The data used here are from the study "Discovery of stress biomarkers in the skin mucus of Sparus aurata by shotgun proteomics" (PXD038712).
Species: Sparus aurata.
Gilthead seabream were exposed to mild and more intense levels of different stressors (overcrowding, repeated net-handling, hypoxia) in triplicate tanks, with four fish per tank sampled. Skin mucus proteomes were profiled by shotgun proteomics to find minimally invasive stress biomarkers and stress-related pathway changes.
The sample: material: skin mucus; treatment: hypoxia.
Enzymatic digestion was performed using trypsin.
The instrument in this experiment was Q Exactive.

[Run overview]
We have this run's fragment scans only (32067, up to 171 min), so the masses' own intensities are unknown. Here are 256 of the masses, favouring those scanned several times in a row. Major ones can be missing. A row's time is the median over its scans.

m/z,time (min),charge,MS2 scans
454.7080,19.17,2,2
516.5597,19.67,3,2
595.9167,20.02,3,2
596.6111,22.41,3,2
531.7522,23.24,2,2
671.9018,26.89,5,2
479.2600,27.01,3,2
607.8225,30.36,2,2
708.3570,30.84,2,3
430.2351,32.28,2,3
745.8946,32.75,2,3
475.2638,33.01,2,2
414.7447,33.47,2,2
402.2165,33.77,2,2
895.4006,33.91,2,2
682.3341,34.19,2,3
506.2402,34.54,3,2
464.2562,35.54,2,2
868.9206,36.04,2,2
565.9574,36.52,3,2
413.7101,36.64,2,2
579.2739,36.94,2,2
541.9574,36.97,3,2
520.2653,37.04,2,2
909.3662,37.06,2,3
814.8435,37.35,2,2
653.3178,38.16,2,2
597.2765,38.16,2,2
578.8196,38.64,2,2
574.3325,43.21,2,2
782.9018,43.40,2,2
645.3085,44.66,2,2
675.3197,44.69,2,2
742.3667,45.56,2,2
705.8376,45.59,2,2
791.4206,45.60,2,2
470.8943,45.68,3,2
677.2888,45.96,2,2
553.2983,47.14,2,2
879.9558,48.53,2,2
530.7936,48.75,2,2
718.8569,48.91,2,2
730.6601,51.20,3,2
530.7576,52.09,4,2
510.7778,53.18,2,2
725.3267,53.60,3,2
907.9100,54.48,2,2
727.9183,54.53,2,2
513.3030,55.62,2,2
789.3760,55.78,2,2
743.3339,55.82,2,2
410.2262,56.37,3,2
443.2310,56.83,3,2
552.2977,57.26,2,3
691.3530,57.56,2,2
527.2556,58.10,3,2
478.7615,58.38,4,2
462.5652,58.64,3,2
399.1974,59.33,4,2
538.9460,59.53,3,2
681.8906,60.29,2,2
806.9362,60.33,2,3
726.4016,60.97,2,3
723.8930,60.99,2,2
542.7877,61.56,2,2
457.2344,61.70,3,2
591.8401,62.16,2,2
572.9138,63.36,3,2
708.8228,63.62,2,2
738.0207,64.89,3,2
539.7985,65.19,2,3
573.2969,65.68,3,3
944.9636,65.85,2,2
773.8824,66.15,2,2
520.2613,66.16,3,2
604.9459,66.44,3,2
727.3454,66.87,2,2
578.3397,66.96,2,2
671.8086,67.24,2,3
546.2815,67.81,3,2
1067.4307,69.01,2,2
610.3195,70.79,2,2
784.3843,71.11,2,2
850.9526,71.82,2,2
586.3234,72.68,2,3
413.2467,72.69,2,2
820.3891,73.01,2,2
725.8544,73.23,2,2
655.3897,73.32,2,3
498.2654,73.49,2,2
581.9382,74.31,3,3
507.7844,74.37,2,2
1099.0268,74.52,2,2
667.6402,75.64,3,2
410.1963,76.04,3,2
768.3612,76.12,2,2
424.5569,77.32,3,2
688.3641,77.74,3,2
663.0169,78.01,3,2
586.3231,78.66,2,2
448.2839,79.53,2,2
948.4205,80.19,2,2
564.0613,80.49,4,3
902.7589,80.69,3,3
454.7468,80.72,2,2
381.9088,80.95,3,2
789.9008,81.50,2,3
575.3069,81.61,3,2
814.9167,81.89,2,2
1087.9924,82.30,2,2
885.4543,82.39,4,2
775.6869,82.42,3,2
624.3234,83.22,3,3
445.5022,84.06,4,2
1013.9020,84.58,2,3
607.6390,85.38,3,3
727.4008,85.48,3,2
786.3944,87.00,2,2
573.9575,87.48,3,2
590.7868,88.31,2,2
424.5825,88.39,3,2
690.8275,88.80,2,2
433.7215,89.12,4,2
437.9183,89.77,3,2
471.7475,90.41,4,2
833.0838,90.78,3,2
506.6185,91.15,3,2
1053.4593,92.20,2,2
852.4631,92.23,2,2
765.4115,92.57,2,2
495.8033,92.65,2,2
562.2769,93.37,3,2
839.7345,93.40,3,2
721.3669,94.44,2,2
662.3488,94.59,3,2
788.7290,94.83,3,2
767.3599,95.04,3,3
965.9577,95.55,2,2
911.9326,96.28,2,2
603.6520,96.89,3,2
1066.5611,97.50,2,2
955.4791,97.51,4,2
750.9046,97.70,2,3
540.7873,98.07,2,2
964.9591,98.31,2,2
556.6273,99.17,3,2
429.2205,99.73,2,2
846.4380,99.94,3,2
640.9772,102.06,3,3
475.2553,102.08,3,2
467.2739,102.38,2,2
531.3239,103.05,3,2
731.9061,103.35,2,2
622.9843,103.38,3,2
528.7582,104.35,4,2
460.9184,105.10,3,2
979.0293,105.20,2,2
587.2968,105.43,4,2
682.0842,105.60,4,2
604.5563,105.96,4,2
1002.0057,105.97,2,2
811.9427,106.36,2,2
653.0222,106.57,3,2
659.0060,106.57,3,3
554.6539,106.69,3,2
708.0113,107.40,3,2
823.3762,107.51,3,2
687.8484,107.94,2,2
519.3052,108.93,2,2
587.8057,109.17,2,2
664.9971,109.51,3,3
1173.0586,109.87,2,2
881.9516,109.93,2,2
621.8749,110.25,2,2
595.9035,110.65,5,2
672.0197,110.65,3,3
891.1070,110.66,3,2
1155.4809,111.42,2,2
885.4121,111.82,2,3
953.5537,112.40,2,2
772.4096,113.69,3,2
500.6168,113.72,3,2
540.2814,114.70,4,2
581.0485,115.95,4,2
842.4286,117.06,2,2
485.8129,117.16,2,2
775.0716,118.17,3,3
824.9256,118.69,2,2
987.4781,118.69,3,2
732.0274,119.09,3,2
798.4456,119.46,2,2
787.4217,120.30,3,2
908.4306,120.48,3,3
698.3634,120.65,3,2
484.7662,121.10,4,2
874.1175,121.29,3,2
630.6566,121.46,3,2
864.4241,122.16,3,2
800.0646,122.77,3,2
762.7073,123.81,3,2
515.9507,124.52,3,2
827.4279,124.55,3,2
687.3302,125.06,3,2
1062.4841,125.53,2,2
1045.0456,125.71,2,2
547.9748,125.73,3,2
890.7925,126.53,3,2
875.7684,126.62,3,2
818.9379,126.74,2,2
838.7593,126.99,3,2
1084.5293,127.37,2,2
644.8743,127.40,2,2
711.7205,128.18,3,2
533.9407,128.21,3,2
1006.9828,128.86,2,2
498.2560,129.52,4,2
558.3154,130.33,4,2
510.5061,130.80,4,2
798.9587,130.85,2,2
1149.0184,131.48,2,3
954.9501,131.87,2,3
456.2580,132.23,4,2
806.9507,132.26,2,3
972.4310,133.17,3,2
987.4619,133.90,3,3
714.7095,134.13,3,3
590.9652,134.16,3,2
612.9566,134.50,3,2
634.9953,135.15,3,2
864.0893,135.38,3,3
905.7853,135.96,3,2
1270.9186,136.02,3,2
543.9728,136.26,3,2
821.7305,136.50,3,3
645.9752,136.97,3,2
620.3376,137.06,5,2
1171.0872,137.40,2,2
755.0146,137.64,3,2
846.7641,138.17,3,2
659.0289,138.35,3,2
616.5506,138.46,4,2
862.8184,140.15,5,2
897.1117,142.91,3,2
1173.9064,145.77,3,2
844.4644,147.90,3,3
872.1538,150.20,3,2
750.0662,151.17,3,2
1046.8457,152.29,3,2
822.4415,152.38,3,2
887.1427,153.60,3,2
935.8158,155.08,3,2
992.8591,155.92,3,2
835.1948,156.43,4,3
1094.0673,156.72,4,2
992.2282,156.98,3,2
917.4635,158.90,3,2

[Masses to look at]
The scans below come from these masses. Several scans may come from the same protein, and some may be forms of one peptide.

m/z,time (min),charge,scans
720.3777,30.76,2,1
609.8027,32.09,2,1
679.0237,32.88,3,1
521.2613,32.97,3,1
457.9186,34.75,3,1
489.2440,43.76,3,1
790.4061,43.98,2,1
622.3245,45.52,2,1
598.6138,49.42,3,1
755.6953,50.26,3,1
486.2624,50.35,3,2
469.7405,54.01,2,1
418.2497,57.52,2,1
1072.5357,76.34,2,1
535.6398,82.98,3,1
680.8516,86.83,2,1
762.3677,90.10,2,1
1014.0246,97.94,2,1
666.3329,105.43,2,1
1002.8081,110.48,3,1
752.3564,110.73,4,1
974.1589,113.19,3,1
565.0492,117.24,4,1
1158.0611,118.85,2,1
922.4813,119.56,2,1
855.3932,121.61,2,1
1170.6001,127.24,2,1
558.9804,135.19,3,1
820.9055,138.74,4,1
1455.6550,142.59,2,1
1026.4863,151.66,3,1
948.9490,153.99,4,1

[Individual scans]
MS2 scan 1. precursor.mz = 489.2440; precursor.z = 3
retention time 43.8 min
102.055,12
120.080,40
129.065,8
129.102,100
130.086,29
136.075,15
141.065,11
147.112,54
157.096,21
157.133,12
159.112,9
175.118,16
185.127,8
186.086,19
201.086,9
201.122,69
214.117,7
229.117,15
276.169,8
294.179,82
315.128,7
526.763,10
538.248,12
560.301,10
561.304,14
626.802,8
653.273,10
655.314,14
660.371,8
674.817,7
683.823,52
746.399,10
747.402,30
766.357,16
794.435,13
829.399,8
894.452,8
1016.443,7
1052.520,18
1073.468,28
Peak labels:
  147.112 y1 +K
  294.179 y2 +F
  538.248 y4 +ED
  653.273 y5 +D
  766.357 y6 +L
  894.452 y7 +K
  1052.520 y9 +GT
  526.763 y9^2
  626.802 y11^2 +AE
  655.314 y12^2 +G
  683.823 y13^2 +G
  157.096 b2 +VG
  214.117 b3 +G
  130.086 y1-17
  276.169 y2-18
  674.817 y13-18^2
  129.102 a2
  129.065 int GA
  186.086 int GGA
  201.086 int AE
  201.122 int LD-28
  229.117 int LD
  315.128 int GGAE
  102.055 immonium E
  120.080 immonium F
Leading candidate: VGGAEGTKLDEDFK (0.99)
Source protein: Endophilin-A (SH3GL1, A0A671WZX0)

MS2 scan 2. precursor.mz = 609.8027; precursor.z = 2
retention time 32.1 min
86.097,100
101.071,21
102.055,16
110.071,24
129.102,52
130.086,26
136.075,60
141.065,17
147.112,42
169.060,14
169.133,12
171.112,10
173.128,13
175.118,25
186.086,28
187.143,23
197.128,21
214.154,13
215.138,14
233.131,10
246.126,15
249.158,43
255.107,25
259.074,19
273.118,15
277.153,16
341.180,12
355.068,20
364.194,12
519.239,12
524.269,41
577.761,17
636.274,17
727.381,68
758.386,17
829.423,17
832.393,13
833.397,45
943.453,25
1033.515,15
Peak labels:
  147.112 y1 +K
  519.239 y4 +DQE
  833.397 y7 +SNL
  1033.515 y9 +SL
  186.086 b2 +AN
  273.118 b3 +S
  129.102 y1-18
  130.086 y1-17
  169.060 b2-17
  255.107 b3-18
  86.097 immonium L/I
  101.071 immonium Q
  102.055 immonium E
Leading candidate: ANSLSNLDQEK (0.99)
Source protein: Zona occludens protein 1 (TJP1, A0A671VA51)

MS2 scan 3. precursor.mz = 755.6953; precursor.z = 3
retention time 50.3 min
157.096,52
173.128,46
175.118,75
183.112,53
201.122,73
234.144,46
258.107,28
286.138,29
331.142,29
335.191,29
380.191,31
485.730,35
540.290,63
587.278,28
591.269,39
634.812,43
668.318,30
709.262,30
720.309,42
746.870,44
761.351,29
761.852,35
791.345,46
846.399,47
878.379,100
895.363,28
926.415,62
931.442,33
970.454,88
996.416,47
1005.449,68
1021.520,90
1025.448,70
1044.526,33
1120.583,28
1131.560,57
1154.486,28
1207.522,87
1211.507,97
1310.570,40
Peak labels:
  234.144 y2 +SK
  335.191 y3 +T
  587.278 y5 +HD
  1207.522 y10
  668.318 y11^2 +K
  761.351 y13^2 +AD
  846.399 y15^2 +GI
  926.415 y16^2 +C(+57.02)
  1005.449 y18^2 +GT
  157.096 b2 +VG
  634.812 b13-18^2
  331.142 int C(+57.02)GI
  761.852 y13^2+i
Leading candidate: VGVGTC(+57.02)GIADKPMTQYHDTSK (0.99)
Source protein: Survival of motor neuron-related-splicing factor 30 (SMNDC1, A0A671UZZ2)
Further peaks fit a co-eluting peptide: EIHSLEEVNAVDR, 2+, precursor 755.88. Ions: y1 175.118, b3 380.191, y8 931.442, y9 1044.526, y10 1131.560

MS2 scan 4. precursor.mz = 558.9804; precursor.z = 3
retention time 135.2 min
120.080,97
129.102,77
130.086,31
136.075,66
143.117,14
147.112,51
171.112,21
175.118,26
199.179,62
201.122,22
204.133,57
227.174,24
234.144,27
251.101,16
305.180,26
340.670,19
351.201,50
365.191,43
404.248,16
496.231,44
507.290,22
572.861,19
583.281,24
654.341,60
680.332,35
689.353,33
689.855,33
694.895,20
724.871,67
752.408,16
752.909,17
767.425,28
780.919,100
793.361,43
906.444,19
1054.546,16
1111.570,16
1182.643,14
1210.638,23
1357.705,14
Peak labels:
  175.118 y1 +R
  689.353 y10^2
  724.871 y11^2 +A
  227.174 b2 +II
  199.179 a2
  120.080 immonium F
  136.075 immonium Y
  689.855 y10^2+i
Leading candidate: IIAPWRIPEFYNR (0.55)
Source protein: Argininosuccinate synthase (ASS1, A0A671YST2), if the peptide is right

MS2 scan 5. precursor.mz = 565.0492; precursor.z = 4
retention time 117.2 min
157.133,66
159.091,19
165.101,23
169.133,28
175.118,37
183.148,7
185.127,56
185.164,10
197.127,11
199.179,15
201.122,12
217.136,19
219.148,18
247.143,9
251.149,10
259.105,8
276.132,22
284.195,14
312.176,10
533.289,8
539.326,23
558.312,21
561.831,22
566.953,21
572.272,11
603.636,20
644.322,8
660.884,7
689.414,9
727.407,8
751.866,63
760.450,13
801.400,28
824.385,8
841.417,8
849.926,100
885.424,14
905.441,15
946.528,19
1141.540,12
Peak labels:
  175.118 y1 +R
  312.176 y2 +H
  558.312 y4 +FV
  644.322 y10^2
  751.866 y12^2 +SQ
  801.400 y13^2 +V
  849.926 y14^2 +P
  566.953 y14^3
  185.127 b2 +AL
  284.195 b3 +V
  885.424 y7-18
  905.441 y15-17^2
  157.133 a2
  169.133 int PV-28
  197.127 int PV
  219.148 int VF-28
  247.143 int VF
  276.132 int FQ
Leading candidate: ALVFQPVSQLRDETDFVHR (0.99)
Source protein: ATP-dependent 6-phosphofructokinase (PFKP, A0A671Z1C6)

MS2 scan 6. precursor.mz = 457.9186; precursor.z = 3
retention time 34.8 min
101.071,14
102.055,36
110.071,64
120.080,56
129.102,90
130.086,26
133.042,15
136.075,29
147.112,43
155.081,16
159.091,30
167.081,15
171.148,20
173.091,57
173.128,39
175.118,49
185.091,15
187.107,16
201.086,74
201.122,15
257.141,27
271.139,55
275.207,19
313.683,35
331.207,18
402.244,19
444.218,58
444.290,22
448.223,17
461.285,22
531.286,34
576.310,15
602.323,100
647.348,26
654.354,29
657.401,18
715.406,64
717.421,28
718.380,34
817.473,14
Peak labels:
  147.112 y1 +K
  275.207 y2 +K
  461.285 y3 +W
  576.310 y4 +D
  647.348 y5 +A
  718.380 y6 +A
  444.218 b4
  271.139 b5^2 +P
  654.354 b6 +L
  129.102 y1-18
  130.086 y1-17
  159.091 immonium W
Leading candidate: TDRAPLAADWKK (0.99)
Source protein: Phosphatidylinositol transfer protein alpha isoform (PITPNA, A0A671Y4W1)

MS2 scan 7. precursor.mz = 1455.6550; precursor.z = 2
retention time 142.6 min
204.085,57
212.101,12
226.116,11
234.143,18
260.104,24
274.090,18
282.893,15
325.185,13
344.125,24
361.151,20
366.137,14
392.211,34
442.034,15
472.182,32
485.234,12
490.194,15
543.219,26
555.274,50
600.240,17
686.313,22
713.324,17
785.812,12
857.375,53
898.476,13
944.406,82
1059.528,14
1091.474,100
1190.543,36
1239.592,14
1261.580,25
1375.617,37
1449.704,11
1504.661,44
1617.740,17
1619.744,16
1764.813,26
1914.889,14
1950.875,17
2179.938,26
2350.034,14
Peak labels:
  234.143 y2 +SK
  392.211 y4 +GT
  555.274 y5 +Y
  686.313 y6 +M
  857.375 y8 +GN
  944.406 y9 +S
  1091.474 y10 +F
  1190.543 y11 +V
  1261.580 y12 +A
  1375.617 y13 +N
  1504.661 y14 +E
  1617.740 y15 +I
  1764.813 y16 +F
  1950.875 y18 +GE
  2179.938 y20 +DN
  2350.034 y22 +GI
  490.194 b4
  344.125 b3-18
  472.182 b4-18
  543.219 b5-18
  600.240 b6-18
  713.324 b7-18
  260.104 int MQ
  361.151 int TMQ
Leading candidate: ETMQAGIDNGEFIENAVFSGNMYGTSK (0.99)
Source protein: Guanylate kinase (GUK1, A0A671TWK8)

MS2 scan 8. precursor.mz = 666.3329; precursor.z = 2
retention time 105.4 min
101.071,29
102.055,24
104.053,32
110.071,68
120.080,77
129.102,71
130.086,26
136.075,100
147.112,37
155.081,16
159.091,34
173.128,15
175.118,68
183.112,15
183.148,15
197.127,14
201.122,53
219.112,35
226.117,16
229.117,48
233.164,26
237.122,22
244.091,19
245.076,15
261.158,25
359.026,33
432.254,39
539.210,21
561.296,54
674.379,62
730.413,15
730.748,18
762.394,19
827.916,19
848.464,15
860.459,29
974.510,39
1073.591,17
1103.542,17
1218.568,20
Peak labels:
  175.118 y1 +R
  432.254 y4 +GSI
  561.296 y5 +E
  674.379 y6 +L
  860.459 y7 +W
  1103.542 y9 +EN
  1218.568 y10 +D
  229.117 b2 +ID
  201.122 a2
  102.055 immonium E
  159.091 immonium W
Leading candidate: IDENWLEGSIR (0.99)
Source protein: Endophilin-A (SH3GL1, A0A671WZX0)

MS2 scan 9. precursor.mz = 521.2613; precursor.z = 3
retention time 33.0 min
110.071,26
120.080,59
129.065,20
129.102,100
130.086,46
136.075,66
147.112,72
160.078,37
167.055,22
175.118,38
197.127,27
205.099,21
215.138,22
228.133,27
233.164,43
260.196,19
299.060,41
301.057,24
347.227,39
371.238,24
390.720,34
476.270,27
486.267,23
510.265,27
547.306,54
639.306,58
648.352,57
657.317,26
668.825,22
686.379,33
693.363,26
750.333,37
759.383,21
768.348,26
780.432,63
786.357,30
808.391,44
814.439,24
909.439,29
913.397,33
Peak labels:
  147.112 y1 +K
  260.196 y2 +I
  347.227 y3 +S
  476.270 y4 +E
  547.306 y5 +A
  648.352 y6 +T
  657.317 b5
  786.357 b6 +E
  129.102 y1-18
  130.086 y1-17
  759.383 y7-17
  510.265 b4-18
  639.306 b5-18
  768.348 b6-18
  215.138 a2
  371.238 a3
Leading candidate: ELREEEQTAESIK (0.99)
Source protein: DNA replication licensing factor MCM6 (MCM6, A0A671TUN1)

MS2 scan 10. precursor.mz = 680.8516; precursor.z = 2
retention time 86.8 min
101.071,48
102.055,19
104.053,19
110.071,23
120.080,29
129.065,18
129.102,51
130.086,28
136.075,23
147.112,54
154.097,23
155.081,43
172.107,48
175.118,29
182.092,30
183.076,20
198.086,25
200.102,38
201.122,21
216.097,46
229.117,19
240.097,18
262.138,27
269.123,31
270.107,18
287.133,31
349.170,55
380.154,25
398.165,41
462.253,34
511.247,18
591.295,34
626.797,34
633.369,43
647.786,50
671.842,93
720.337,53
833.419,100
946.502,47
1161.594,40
Peak labels:
  147.112 y1 +K
  262.138 y2 +D
  349.170 y3 +S
  462.253 y4 +L
  591.295 y5 +E
  720.337 y6 +E
  833.419 y7 +L
  946.502 y8 +I
  1161.594 y10 +SQ
  200.102 b2 +QA
  287.133 b3 +S
  129.102 y1-18
  130.086 y1-17
  182.092 b2-18
  183.076 b2-17
  269.123 b3-18
  270.107 b3-17
  398.165 b4-17
  511.247 b5-17
  101.071 a1
  172.107 a2
  671.842 parent-18^2
  198.086 int SQ-18
  201.122 int LS
  216.097 int SQ
  102.055 immonium E
Leading candidate: QASQILEELSDK (0.99)
Source protein: Endophilin-A (SH3GL1, A0A671WZX0)

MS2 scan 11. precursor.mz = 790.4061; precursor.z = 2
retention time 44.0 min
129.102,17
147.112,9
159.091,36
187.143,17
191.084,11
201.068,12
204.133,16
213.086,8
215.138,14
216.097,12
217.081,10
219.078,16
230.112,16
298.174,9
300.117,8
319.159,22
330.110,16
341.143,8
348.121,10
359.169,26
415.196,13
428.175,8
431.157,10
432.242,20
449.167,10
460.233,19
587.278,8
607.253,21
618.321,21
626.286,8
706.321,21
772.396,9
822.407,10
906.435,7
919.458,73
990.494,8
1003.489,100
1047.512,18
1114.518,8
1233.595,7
Peak labels:
  626.286 y5
  822.407 y7 +PV
  919.458 y8 +P
  460.233 y8^2
  990.494 y9 +A
  1047.512 y10 +G
  215.138 b2 +TL
  298.174 b3-18
  187.143 a2
  230.112 int TGA
Leading candidate: TLTNTGAPPVSSYNR picked at isotope +2 (0.90)
Source protein: Zona occludens protein 1 (TJP1, A0A671VA51)

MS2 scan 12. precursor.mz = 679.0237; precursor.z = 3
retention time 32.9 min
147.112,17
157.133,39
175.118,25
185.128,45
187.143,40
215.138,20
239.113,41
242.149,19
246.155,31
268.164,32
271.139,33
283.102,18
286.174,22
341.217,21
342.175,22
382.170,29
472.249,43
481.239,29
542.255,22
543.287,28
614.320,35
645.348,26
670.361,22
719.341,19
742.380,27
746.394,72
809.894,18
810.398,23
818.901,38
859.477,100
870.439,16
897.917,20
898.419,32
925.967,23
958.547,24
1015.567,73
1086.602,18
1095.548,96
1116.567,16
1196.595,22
Peak labels:
  175.118 y1 +R
  246.155 y2 +A
  472.249 y4 +PE
  543.287 y5 +A
  614.320 y6 +A
  742.380 y7 +Q
  870.439 y8 +Q
  1095.548 y10 +PQ
  1196.595 y11 +T
  818.901 y15^2
  925.967 y17^2 +TI
  185.128 b2 +IA
  286.174 b3 +T
  809.894 y15-18^2
  268.164 b3-18
  157.133 a2
  187.143 int TI-28
  215.138 int TI
  239.113 int TH
  810.398 y15-18^2+i
Leading candidate: IATITTTHTPQQQAAPEAR (0.99)
Source protein: Membrane-associated guanylate kinase, WW and PDZ domain-containing protein 1 (MAGI1, A0A671UNR1)
Further peaks fit a co-eluting peptide: VGNAGVITMNRPK, 2+, precursor 678.87. Ions: y1 147.112, b3 271.139, b4 342.175, y5 645.348, y6 746.394, y7 859.477, y8 958.547, y9 1015.567, y10 1086.602

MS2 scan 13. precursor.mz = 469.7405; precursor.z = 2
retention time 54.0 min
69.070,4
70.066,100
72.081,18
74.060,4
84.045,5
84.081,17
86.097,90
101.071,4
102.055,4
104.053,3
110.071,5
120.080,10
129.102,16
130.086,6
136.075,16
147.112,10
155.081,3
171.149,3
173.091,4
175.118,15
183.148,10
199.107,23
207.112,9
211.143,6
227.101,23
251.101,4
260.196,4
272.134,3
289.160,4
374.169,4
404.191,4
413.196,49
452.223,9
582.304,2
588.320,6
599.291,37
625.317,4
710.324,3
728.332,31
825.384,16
Peak labels:
  175.118 y1 +R
  289.160 y2 +N
  452.223 y3 +Y
  599.291 y4 +F
  728.332 y5 +E
  825.384 y6 +P
  413.196 y6^2
  211.143 b2 +IP
  272.134 y2-17
  710.324 y5-18
  404.191 y6-18^2
  183.148 a2
  199.107 int PE-28
  227.101 int PE
  374.169 int PEF
  70.066 immonium P
  84.045 immonium E-18
  86.097 immonium L/I
  102.055 immonium E
  120.080 immonium F
  136.075 immonium Y
Leading candidate: IPEFYNR (0.99)
Source protein: Argininosuccinate synthase (ASS1, A0A671YST2)

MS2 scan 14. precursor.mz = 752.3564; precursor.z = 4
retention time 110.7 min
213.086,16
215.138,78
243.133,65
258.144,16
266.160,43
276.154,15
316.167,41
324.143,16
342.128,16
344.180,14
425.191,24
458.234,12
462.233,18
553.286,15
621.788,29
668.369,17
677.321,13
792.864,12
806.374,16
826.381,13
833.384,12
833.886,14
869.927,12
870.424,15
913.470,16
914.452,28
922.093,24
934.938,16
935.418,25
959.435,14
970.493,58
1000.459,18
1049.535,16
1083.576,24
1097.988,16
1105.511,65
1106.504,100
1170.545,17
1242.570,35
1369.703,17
Peak labels:
  276.154 y2 +EK
  462.233 y3 +W
  677.321 y5 +SQ
  1105.511 y9
  1242.570 y10 +H
  621.788 y10^2
  792.864 y13^2 +ENV
  934.938 y16^2 +GNL
  1000.459 y17^2 +M
  1106.504 y19^2 +PD
  1170.545 y20^2 +K
  826.381 y21^3 +H
  922.093 y23^3 +TW
  243.133 b2 +IE
  344.180 b3 +T
  833.384 b14^2
  258.144 y2-18
  1097.988 y19-17^2
  215.138 a2
  213.086 int PD
  266.160 int HK
  324.143 int WH
  425.191 int TWH
  553.286 int TWHK
  833.886 b14^2+i
Leading candidate: IETWHKPDMGNLENVHGLEESQWEK (0.99)
Source protein: Phosphatidylinositol transfer protein alpha isoform (PITPNA, A0A671Y4W1)

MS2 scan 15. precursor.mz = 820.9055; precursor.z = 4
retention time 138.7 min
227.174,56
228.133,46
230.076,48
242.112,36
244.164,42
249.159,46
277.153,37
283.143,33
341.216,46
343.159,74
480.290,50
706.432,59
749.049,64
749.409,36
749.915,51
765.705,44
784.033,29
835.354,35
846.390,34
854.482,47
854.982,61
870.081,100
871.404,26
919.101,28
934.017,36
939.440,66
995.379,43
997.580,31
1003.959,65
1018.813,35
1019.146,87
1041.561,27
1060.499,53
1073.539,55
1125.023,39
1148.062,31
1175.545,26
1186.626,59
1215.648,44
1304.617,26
Peak labels: none
Leading candidate: no peptide assigned

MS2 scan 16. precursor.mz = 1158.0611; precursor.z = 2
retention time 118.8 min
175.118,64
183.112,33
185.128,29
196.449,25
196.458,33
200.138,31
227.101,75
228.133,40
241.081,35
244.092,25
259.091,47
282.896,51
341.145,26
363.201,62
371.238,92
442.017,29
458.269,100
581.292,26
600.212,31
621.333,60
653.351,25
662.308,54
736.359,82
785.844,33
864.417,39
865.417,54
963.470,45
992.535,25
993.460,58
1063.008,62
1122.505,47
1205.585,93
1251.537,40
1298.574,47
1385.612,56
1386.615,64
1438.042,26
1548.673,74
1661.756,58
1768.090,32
Peak labels: none
Leading candidate: not identified

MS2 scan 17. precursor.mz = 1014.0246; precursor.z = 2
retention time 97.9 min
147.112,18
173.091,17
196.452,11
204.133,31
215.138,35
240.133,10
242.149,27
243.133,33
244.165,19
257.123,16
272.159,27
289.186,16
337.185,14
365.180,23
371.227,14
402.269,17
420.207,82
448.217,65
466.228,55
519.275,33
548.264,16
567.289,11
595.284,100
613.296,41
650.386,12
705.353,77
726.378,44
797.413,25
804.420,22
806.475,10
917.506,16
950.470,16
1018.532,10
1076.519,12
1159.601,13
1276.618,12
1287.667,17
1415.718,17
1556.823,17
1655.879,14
Peak labels:
  147.112 y1 +K
  204.133 y2 +G
  420.207 y4 +SE
  519.275 y5 +V
  705.353 y6 +W
  804.420 y7 +V
  917.506 y8 +L
  1159.601 y10 +NQ
  1287.667 y11 +Q
  1415.718 y12 +Q
  243.133 b2 +EI
  215.138 a2
Leading candidate: EIIQQQQNQLVWVSEGK (0.90)
Source protein: Zona occludens protein 1 (TJP1, A0A671VA51)

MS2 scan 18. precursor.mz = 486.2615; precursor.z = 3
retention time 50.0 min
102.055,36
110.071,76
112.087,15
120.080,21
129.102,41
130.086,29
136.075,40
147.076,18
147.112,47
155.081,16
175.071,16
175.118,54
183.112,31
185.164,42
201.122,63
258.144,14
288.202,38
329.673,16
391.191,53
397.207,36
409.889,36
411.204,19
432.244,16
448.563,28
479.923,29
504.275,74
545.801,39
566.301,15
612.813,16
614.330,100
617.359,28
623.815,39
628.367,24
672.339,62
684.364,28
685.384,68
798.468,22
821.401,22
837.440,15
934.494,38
Peak labels:
  147.112 y1 +K
  566.301 y9^2
  623.815 y10^2 +D
  672.339 y11^2 +P
  448.563 y11^3
  129.102 y1-18
  130.086 y1-17
  258.144 y2-18
  102.055 immonium E
  112.087 immonium R-17
Leading candidate: IPDEEIRQSLEK (0.90)
Source protein: Endophilin-A (SH3GL1, A0A671WZX0)

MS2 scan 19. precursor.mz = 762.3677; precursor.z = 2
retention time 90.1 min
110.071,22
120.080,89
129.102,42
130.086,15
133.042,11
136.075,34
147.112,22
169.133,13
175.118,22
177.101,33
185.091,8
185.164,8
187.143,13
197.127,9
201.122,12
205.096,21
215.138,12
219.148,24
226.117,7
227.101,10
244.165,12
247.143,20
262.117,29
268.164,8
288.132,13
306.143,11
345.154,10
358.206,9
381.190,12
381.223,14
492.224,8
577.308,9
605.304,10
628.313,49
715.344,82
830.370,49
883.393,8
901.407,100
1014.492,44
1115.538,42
Peak labels:
  175.118 y1 +R
  628.313 y7
  715.344 y8 +S
  830.370 y9 +D
  901.407 y10 +A
  1014.492 y11 +I
  1115.538 y12 +T
  205.096 b2 +GF
  262.117 b3 +G
  883.393 y10-18
  492.224 b5-18
  605.304 b6-18
  177.101 a2
  185.091 int SP
  187.143 int TI-28
  197.127 int TI-18
  215.138 int TI
  288.132 int GFT-18
  306.143 int GFT
  120.080 immonium F
Leading candidate: GFGFTIADSPGGGGQR (0.99)
Source protein: Membrane-associated guanylate kinase, WW and PDZ domain-containing protein 1 (MAGI1, A0A671UNR1)

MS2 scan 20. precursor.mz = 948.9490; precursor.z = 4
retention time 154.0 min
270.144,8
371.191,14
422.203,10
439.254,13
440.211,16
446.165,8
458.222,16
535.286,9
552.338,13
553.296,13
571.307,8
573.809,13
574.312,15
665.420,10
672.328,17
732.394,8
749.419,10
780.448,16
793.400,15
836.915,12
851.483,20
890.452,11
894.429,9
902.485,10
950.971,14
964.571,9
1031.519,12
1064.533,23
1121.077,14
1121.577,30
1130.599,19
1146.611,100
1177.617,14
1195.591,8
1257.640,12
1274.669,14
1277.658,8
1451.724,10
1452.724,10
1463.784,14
Peak labels:
  902.485 y7
  1031.519 y8 +E
  1130.599 y9 +V
  1277.658 y10 +F
  1451.724 y12 +SS
  890.452 y15^2 +SQL
  458.222 y3-17
  1452.724 y12+i
Leading candidate: EMAEGSMHNLLETDVEQVSQLSSFVESLVQYHR (0.60)
Source protein: Endophilin-A (SH3GL1, A0A671WZX0), if the peptide is right

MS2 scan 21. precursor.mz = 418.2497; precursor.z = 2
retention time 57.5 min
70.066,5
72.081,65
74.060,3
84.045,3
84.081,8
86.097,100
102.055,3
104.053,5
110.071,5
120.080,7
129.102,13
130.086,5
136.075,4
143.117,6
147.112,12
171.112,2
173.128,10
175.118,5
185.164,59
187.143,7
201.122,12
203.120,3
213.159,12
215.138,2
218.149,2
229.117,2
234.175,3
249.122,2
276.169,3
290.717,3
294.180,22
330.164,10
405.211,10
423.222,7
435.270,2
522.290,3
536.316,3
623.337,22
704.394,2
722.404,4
Peak labels:
  147.112 y1 +K
  294.180 y2 +F
  423.222 y3 +E
  522.290 y4 +V
  623.337 y5 +T
  722.404 y6 +V
  213.159 b2 +LV
  129.102 y1-18
  130.086 y1-17
  276.169 y2-18
  405.211 y3-18
  704.394 y6-18
  185.164 a2
  173.128 int VT-28
  201.122 int VT
  229.117 int VE
  330.164 int TVE
  72.081 immonium V
  74.060 immonium T
  84.045 immonium E-18
  84.081 immonium K-17
  86.097 immonium L/I
  102.055 immonium E
  120.080 immonium F
Leading candidate: LVTVEFK (0.99)
Source protein: Phosphatidylinositol transfer protein alpha isoform (PITPNA, A0A671Y4W1)

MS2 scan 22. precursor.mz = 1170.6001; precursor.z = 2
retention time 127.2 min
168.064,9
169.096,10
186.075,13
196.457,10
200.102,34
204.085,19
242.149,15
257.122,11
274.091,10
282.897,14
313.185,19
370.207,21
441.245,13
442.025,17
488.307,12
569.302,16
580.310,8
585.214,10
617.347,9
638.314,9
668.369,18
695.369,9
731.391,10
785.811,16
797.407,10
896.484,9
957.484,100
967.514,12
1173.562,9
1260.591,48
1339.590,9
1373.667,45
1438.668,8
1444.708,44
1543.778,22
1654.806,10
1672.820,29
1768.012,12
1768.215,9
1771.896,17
Peak labels:
  488.307 y4
  617.347 y5 +E
  731.391 y6 +N
  957.484 y8 +PE
  1173.562 y10 +TD
  1260.591 y11 +S
  1373.667 y12 +L
  1444.708 y13 +A
  1543.778 y14 +V
  1672.820 y15 +E
  1771.896 y16 +V
  200.102 b2 +AQ
  313.185 b3 +L
  441.245 b4 +Q
  569.302 b5 +Q
  668.369 b6 +V
  797.407 b7 +E
  896.484 b8 +V
  967.514 b9 +A
  1654.806 y15-18
  242.149 int QL
  257.122 int QQ
  370.207 int QLQ
  585.214 int PENED
Leading candidate: AQLQQVEVALSTDPENEDLLK (0.99)
Source protein: Survival of motor neuron-related-splicing factor 30 (SMNDC1, A0A671UZZ2)

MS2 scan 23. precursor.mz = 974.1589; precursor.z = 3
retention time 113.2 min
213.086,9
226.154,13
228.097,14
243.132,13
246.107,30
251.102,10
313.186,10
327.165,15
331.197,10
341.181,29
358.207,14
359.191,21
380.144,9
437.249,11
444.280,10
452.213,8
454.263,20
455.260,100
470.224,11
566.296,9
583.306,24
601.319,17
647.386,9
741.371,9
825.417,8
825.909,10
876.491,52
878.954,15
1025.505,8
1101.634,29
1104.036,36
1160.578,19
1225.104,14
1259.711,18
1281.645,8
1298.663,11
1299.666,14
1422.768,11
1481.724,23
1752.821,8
Peak labels:
  358.207 y4
  455.260 y5 +P
  876.491 y9
  1101.634 y11 +PK
  1259.711 y13 +GT
  1422.768 y14 +Y
  878.954 y17^2 +GNY
  1104.036 y21^2
  1160.578 y22^2 +I
  1225.104 y23^2 +E
  1281.645 y24^2 +L
  246.107 b3 +SGT
  359.191 b4 +L
  601.319 b6 +LE
  566.296 y6-17
  228.097 b3-18
  341.181 b4-18
  454.263 b5-18
  583.306 b6-18
  331.197 a4
  226.154 int PK
  243.132 int LE
  647.386 int PKPPVQ
Leading candidate: SGTLLEIGTYEGNYYGTPKPPVQPPGGK (0.90)
Source protein: Membrane-associated guanylate kinase, WW and PDZ domain-containing protein 1 (MAGI1, A0A671UNR1)

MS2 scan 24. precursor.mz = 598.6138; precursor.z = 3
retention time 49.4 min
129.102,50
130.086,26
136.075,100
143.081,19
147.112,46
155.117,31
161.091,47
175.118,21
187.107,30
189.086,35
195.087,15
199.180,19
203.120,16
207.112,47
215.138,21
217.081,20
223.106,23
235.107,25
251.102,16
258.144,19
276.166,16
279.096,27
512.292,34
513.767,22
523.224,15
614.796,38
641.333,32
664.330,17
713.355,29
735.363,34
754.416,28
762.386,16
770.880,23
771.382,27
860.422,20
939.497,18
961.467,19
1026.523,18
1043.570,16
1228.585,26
Peak labels:
  175.118 y1 +R
  276.166 y2 +T
  512.292 y4 +HV
  641.333 y5 +E
  754.416 y6 +L
  939.497 y8 +GQ
  1026.523 y9 +S
  513.767 y9^2
  1228.585 y11 +SD
  614.796 y11^2
  664.330 y12^2 +V
  189.086 b2 +TS
  161.091 a2
  187.107 int VS
  223.106 int SY-28
  251.102 int SY
  279.096 int YD
  136.075 immonium Y
Leading candidate: TSYDVSDSGQLEHVTR (0.99)
Source protein: ATP-dependent 6-phosphofructokinase (PFKP, A0A671Z1C6)

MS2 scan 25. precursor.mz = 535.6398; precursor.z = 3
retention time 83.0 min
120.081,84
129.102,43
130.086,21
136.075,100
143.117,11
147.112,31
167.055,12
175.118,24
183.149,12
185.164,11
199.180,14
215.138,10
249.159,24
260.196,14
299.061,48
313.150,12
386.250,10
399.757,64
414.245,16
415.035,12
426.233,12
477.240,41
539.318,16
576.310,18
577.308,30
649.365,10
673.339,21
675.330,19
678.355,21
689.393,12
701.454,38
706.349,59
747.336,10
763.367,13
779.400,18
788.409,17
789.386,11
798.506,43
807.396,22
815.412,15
Peak labels:
  147.112 y1 +K
  260.196 y2 +L
  701.454 y7
  798.506 y8 +P
  399.757 y8^2
  414.245 b4
  577.308 b5 +Y
  706.349 b6 +E
  807.396 b7 +T
  129.102 y1-18
  130.086 y1-17
  789.386 b7-18
  386.250 a4
  678.355 a6
  779.400 a7
  215.138 int TI
  313.150 int TPGG
  426.233 int PGGTI
  539.318 int PGGTIL
  136.075 immonium Y
Leading candidate: SRGIYETPGGTILLK (0.99)
Source protein: Argininosuccinate synthase (ASS1, A0A671YST2)

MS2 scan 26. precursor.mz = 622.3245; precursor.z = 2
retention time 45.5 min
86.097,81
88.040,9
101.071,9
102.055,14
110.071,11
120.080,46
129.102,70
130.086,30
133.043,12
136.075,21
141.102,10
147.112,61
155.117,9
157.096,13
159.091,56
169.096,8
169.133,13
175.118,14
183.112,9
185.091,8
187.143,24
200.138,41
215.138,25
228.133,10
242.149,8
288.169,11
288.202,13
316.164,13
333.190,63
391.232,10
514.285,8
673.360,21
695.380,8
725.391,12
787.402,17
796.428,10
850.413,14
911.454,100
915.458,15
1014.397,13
Peak labels:
  147.112 y1 +K
  333.190 y2 +W
  514.285 y9^2
  725.391 b7
  796.428 b8 +A
  911.454 b9 +D
  129.102 y1-18
  130.086 y1-17
  316.164 y2-17
  141.102 int AP-28
  169.096 int AP
  86.097 immonium L/I
  88.040 immonium D
  159.091 immonium W
Leading candidate: TDRAPLAADWK (0.99)
Source protein: Phosphatidylinositol transfer protein alpha isoform (PITPNA, A0A671Y4W1)

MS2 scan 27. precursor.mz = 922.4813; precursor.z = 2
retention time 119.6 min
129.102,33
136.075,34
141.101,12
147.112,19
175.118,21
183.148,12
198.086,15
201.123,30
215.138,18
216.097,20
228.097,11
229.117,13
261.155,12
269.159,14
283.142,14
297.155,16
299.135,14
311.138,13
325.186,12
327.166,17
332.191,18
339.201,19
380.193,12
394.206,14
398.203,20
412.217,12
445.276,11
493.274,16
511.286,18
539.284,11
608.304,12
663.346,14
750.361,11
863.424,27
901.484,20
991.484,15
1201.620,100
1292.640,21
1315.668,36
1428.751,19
Peak labels:
  147.112 y1 +K
  261.155 y2 +N
  332.191 y3 +A
  445.276 y4 +L
  663.346 y6 +SM
  863.424 y8 +AE
  991.484 y9 +Q
  1201.620 y11 +PL
  1315.668 y12 +N
  1428.751 y13 +L
  216.097 b3 +GGT
  129.102 y1-18
  198.086 b3-18
  297.155 b4-18
  398.203 b5-18
  511.286 b6-18
  201.123 int TV
  215.138 int TL
  325.186 int LNP
  339.201 int PLQ
  539.284 int PLQAE
Leading candidate: GGTVTLNPLQAESMLANK (0.99)
Source protein: Protein phosphatase 1 regulatory subunit 21 (PPP1R21, A0A671YQL8)

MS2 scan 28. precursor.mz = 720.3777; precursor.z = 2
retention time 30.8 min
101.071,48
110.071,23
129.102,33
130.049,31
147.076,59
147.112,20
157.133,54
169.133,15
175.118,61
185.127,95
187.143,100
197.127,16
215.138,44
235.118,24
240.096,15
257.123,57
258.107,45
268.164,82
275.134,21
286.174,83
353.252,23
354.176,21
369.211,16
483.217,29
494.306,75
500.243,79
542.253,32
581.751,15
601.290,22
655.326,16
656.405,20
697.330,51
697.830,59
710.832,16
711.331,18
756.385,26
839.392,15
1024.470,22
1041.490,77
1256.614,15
Against scan 12, this peptide measures about 595.31 Da lighter. Shared peaks include that scan's b2 and b3. Shifted by that mass: scan 12's y7 to 147.076 (y1 here), y8 to 275.134 (y2 here), y10 to 500.243 (y4 here), y11 to 601.290 (y5 here).
Peak labels:
  147.076 y1 +Q
  275.134 y2 +Q
  500.243 y4 +PQ
  601.290 y5 +T
  839.392 y7 +TH
  1041.490 y9 +TT
  185.127 b2 +IA
  286.174 b3 +T
  130.049 y1-17
  257.123 y2-18
  258.107 y2-17
  483.217 y4-17
  1024.470 y9-17
  268.164 b3-18
  157.133 a2
  187.143 int TI-28
  197.127 int TI-18
  215.138 int TI
  354.176 int PQQ
  101.071 immonium Q
  110.071 immonium H
Leading candidate: IATITTTHTPQQQ (0.99)
Source protein: Membrane-associated guanylate kinase, WW and PDZ domain-containing protein 1 (MAGI1, A0A671UNR1)

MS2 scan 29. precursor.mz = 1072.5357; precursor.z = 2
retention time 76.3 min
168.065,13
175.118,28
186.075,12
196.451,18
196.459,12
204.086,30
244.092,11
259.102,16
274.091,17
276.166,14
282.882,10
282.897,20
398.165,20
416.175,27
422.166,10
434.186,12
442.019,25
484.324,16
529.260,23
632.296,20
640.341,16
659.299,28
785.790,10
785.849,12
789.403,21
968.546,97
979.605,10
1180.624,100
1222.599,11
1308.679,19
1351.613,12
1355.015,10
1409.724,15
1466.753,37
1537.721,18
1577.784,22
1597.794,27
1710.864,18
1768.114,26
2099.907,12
Peak labels:
  175.118 y1 +R
  484.324 y4 +PIV
  968.546 y9
  1180.624 y11 +PD
  1308.679 y12 +Q
  1409.724 y13 +T
  1466.753 y14 +G
  1597.794 y15 +M
  1710.864 y16 +I
  434.186 b5
  416.175 b5-18
  529.260 b6-18
Leading candidate: STSSAIMGTQPDPSATQPIVR (0.90)
Source protein: RAB3A interacting protein (rabin3) (rab3ip, A0A671Y7X1)

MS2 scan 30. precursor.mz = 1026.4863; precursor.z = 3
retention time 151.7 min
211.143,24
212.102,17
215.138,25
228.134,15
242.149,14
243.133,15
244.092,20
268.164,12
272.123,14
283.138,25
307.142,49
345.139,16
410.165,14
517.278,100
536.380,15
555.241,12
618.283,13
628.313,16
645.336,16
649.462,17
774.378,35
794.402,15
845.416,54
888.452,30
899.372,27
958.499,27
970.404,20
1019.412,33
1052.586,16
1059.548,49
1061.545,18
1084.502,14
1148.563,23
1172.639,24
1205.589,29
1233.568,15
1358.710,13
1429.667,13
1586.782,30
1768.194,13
Peak labels:
  307.142 y2 +C(+57.02)K
  517.278 y4 +PI
  645.336 y5 +Q
  774.378 y6 +E
  845.416 y7 +A
  958.499 y8 +L
  1059.548 y9 +T
  1172.639 y10 +L
  1358.710 y11 +W
  345.139 b3 +TQD
  899.372 b8
  970.404 b9 +A
  628.313 y5-17
  212.102 b2-18
  211.143 int PI
  215.138 int LT
  243.133 int LE
  244.092 int QD
  555.241 int PDENV
Leading candidate: TQDPDENVALEAC(+57.02)EFWLTLAEQPIC(+57.02)K (0.90)
Source protein: Transportin 2 (LOC115575248, A0A671WT14)

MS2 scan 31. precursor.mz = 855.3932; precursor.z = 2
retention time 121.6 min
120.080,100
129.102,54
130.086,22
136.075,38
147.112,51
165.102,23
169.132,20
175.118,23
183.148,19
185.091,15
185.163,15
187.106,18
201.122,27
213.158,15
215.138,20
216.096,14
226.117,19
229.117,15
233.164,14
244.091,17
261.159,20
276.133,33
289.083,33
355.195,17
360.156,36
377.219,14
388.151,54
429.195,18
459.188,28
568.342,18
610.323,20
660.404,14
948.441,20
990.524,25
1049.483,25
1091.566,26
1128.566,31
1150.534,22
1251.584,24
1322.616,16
Peak labels:
  147.112 y1 +K
  377.219 y3 +MV
  948.441 y9
  1049.483 y10 +T
  1150.534 y11 +T
  1251.584 y12 +T
  1322.616 y13 +A
  289.083 b2 +(+42.01)-MD
  388.151 b3 +V
  459.188 b4 +A
  129.102 y1-18
  130.086 y1-17
  360.156 a3
Leading candidate: (+42.01)-MDVATTTAENAGEMVK (0.99)
Source protein: DNA replication licensing factor MCM6 (MCM6, A0A671TUN1)

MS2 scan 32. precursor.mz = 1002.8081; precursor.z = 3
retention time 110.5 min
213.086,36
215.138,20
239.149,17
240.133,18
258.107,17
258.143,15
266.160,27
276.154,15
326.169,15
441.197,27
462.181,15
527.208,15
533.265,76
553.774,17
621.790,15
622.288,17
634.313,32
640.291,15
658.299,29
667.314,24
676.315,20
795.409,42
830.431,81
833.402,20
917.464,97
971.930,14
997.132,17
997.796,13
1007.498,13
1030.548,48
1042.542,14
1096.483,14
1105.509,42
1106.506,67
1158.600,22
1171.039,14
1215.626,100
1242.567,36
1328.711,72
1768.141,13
The same neutral mass as scan 14, in a different charge state and at about the same time. Recurring here: that scan's y2, y9, y10, y10^2 and y19^2.
Peak labels:
  276.154 y2 +EK
  1105.509 y9
  1242.567 y10 +H
  621.790 y10^2
  1106.506 y19^2
  667.314 b5
  795.409 b6 +K
  1007.498 b8 +PD
  258.143 y2-18
  326.169 b3-18
  215.138 a2
  997.132 parent-17^3
  622.288 y10^2+i
Leading candidate: IETWHKPDMGNLENVHGLEESQWEK (0.90)
Source protein: Phosphatidylinositol transfer protein alpha isoform (PITPNA, A0A671Y4W1)

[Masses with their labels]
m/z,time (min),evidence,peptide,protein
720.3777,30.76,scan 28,IATITTTHTPQQQ,MAGI1
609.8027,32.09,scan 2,ANSLSNLDQEK,TJP1
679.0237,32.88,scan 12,IATITTTHTPQQQAAPEAR,MAGI1
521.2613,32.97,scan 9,ELREEEQTAESIK,MCM6
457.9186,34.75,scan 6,TDRAPLAADWKK,PITPNA
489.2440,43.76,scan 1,VGGAEGTKLDEDFK,SH3GL1
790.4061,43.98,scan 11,TLTNTGAPPVSSYNR picked at isotope +2,TJP1
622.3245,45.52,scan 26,TDRAPLAADWK,PITPNA
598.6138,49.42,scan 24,TSYDVSDSGQLEHVTR,PFKP
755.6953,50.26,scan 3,VGVGTC(+57.02)GIADKPMTQYHDTSK,SMNDC1
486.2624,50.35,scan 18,IPDEEIRQSLEK,SH3GL1
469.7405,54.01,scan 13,IPEFYNR,ASS1
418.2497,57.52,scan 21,LVTVEFK,PITPNA
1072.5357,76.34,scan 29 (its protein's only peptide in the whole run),STSSAIMGTQPDPSATQPIVR,rab3ip (rests on one peptide)
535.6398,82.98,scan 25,SRGIYETPGGTILLK,ASS1
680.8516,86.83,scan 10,QASQILEELSDK,SH3GL1
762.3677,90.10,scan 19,GFGFTIADSPGGGGQR,MAGI1
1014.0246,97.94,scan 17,EIIQQQQNQLVWVSEGK,TJP1
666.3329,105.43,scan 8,IDENWLEGSIR,SH3GL1
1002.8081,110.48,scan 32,IETWHKPDMGNLENVHGLEESQWEK,PITPNA
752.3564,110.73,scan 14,IETWHKPDMGNLENVHGLEESQWEK,PITPNA
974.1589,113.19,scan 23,SGTLLEIGTYEGNYYGTPKPPVQPPGGK,MAGI1
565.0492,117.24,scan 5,ALVFQPVSQLRDETDFVHR,PFKP
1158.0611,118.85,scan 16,unassigned,-
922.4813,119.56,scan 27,GGTVTLNPLQAESMLANK,PPP1R21
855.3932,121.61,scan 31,(+42.01)-MDVATTTAENAGEMVK,MCM6
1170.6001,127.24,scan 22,AQLQQVEVALSTDPENEDLLK,SMNDC1
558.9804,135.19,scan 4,IIAPWRIPEFYNR (uncertain),"ASS1, if the peptide is right"
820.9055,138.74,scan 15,unassigned,-
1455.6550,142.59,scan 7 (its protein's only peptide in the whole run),ETMQAGIDNGEFIENAVFSGNMYGTSK,GUK1 (rests on one peptide)
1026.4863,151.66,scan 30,TQDPDENVALEAC(+57.02)EFWLTLAEQPIC(+57.02)K,Transportin 2 (A0A671WT14)
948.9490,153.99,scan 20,EMAEGSMHNLLETDVEQVSQLSSFVESLVQYHR (uncertain),"SH3GL1, if the peptide is right"

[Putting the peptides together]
- Scans 1, 8, 10 and 18: 4 peptides of Endophilin-A (SH3GL1, A0A671WZX0). These scans cover residues 21-34, 178-189, 228-239 and 333-343 of its 361 residues. Scan 20 may belong here too.
- Scans 2, 11 and 17: 3 peptides of Zona occludens protein 1 (TJP1, A0A671VA51). These scans cover residues 905-921, 1410-1420 and 1553-1567 of its 1795 residues.
- Scans 3 and 22: 2 peptides of Survival of motor neuron-related-splicing factor 30 (SMNDC1, A0A671UZZ2). These scans cover residues 14-34 and 207-227 of its 236 residues.
- Scans 5 and 24: 2 peptides of ATP-dependent 6-phosphofructokinase (PFKP, A0A671Z1C6). These scans cover residues 777-795 and 817-832 of its 844 residues.
- Scans 6, 14, 21, 26 and 32: 4 peptides of Phosphatidylinositol transfer protein alpha isoform (PITPNA, A0A671Y4W1). These scans cover residues 108-132, 164-175 and 191-197 of its 273 residues.
- Scans 9 and 31: 2 peptides of DNA replication licensing factor MCM6 (MCM6, A0A671TUN1). These scans cover residues 5-20 and 316-328 of its 874 residues.
- Scans 12, 19, 23 and 28: 4 peptides of Membrane-associated guanylate kinase, WW and PDZ domain-containing protein 1 (MAGI1, A0A671UNR1). These scans cover residues 168-195, 690-705 and 1153-1171 of its 1711 residues.
- Scans 13 and 25: 2 peptides of Argininosuccinate synthase (ASS1, A0A671YST2). These scans cover residues 146-152 and 277-291 of its 412 residues. Scan 4 may belong here too.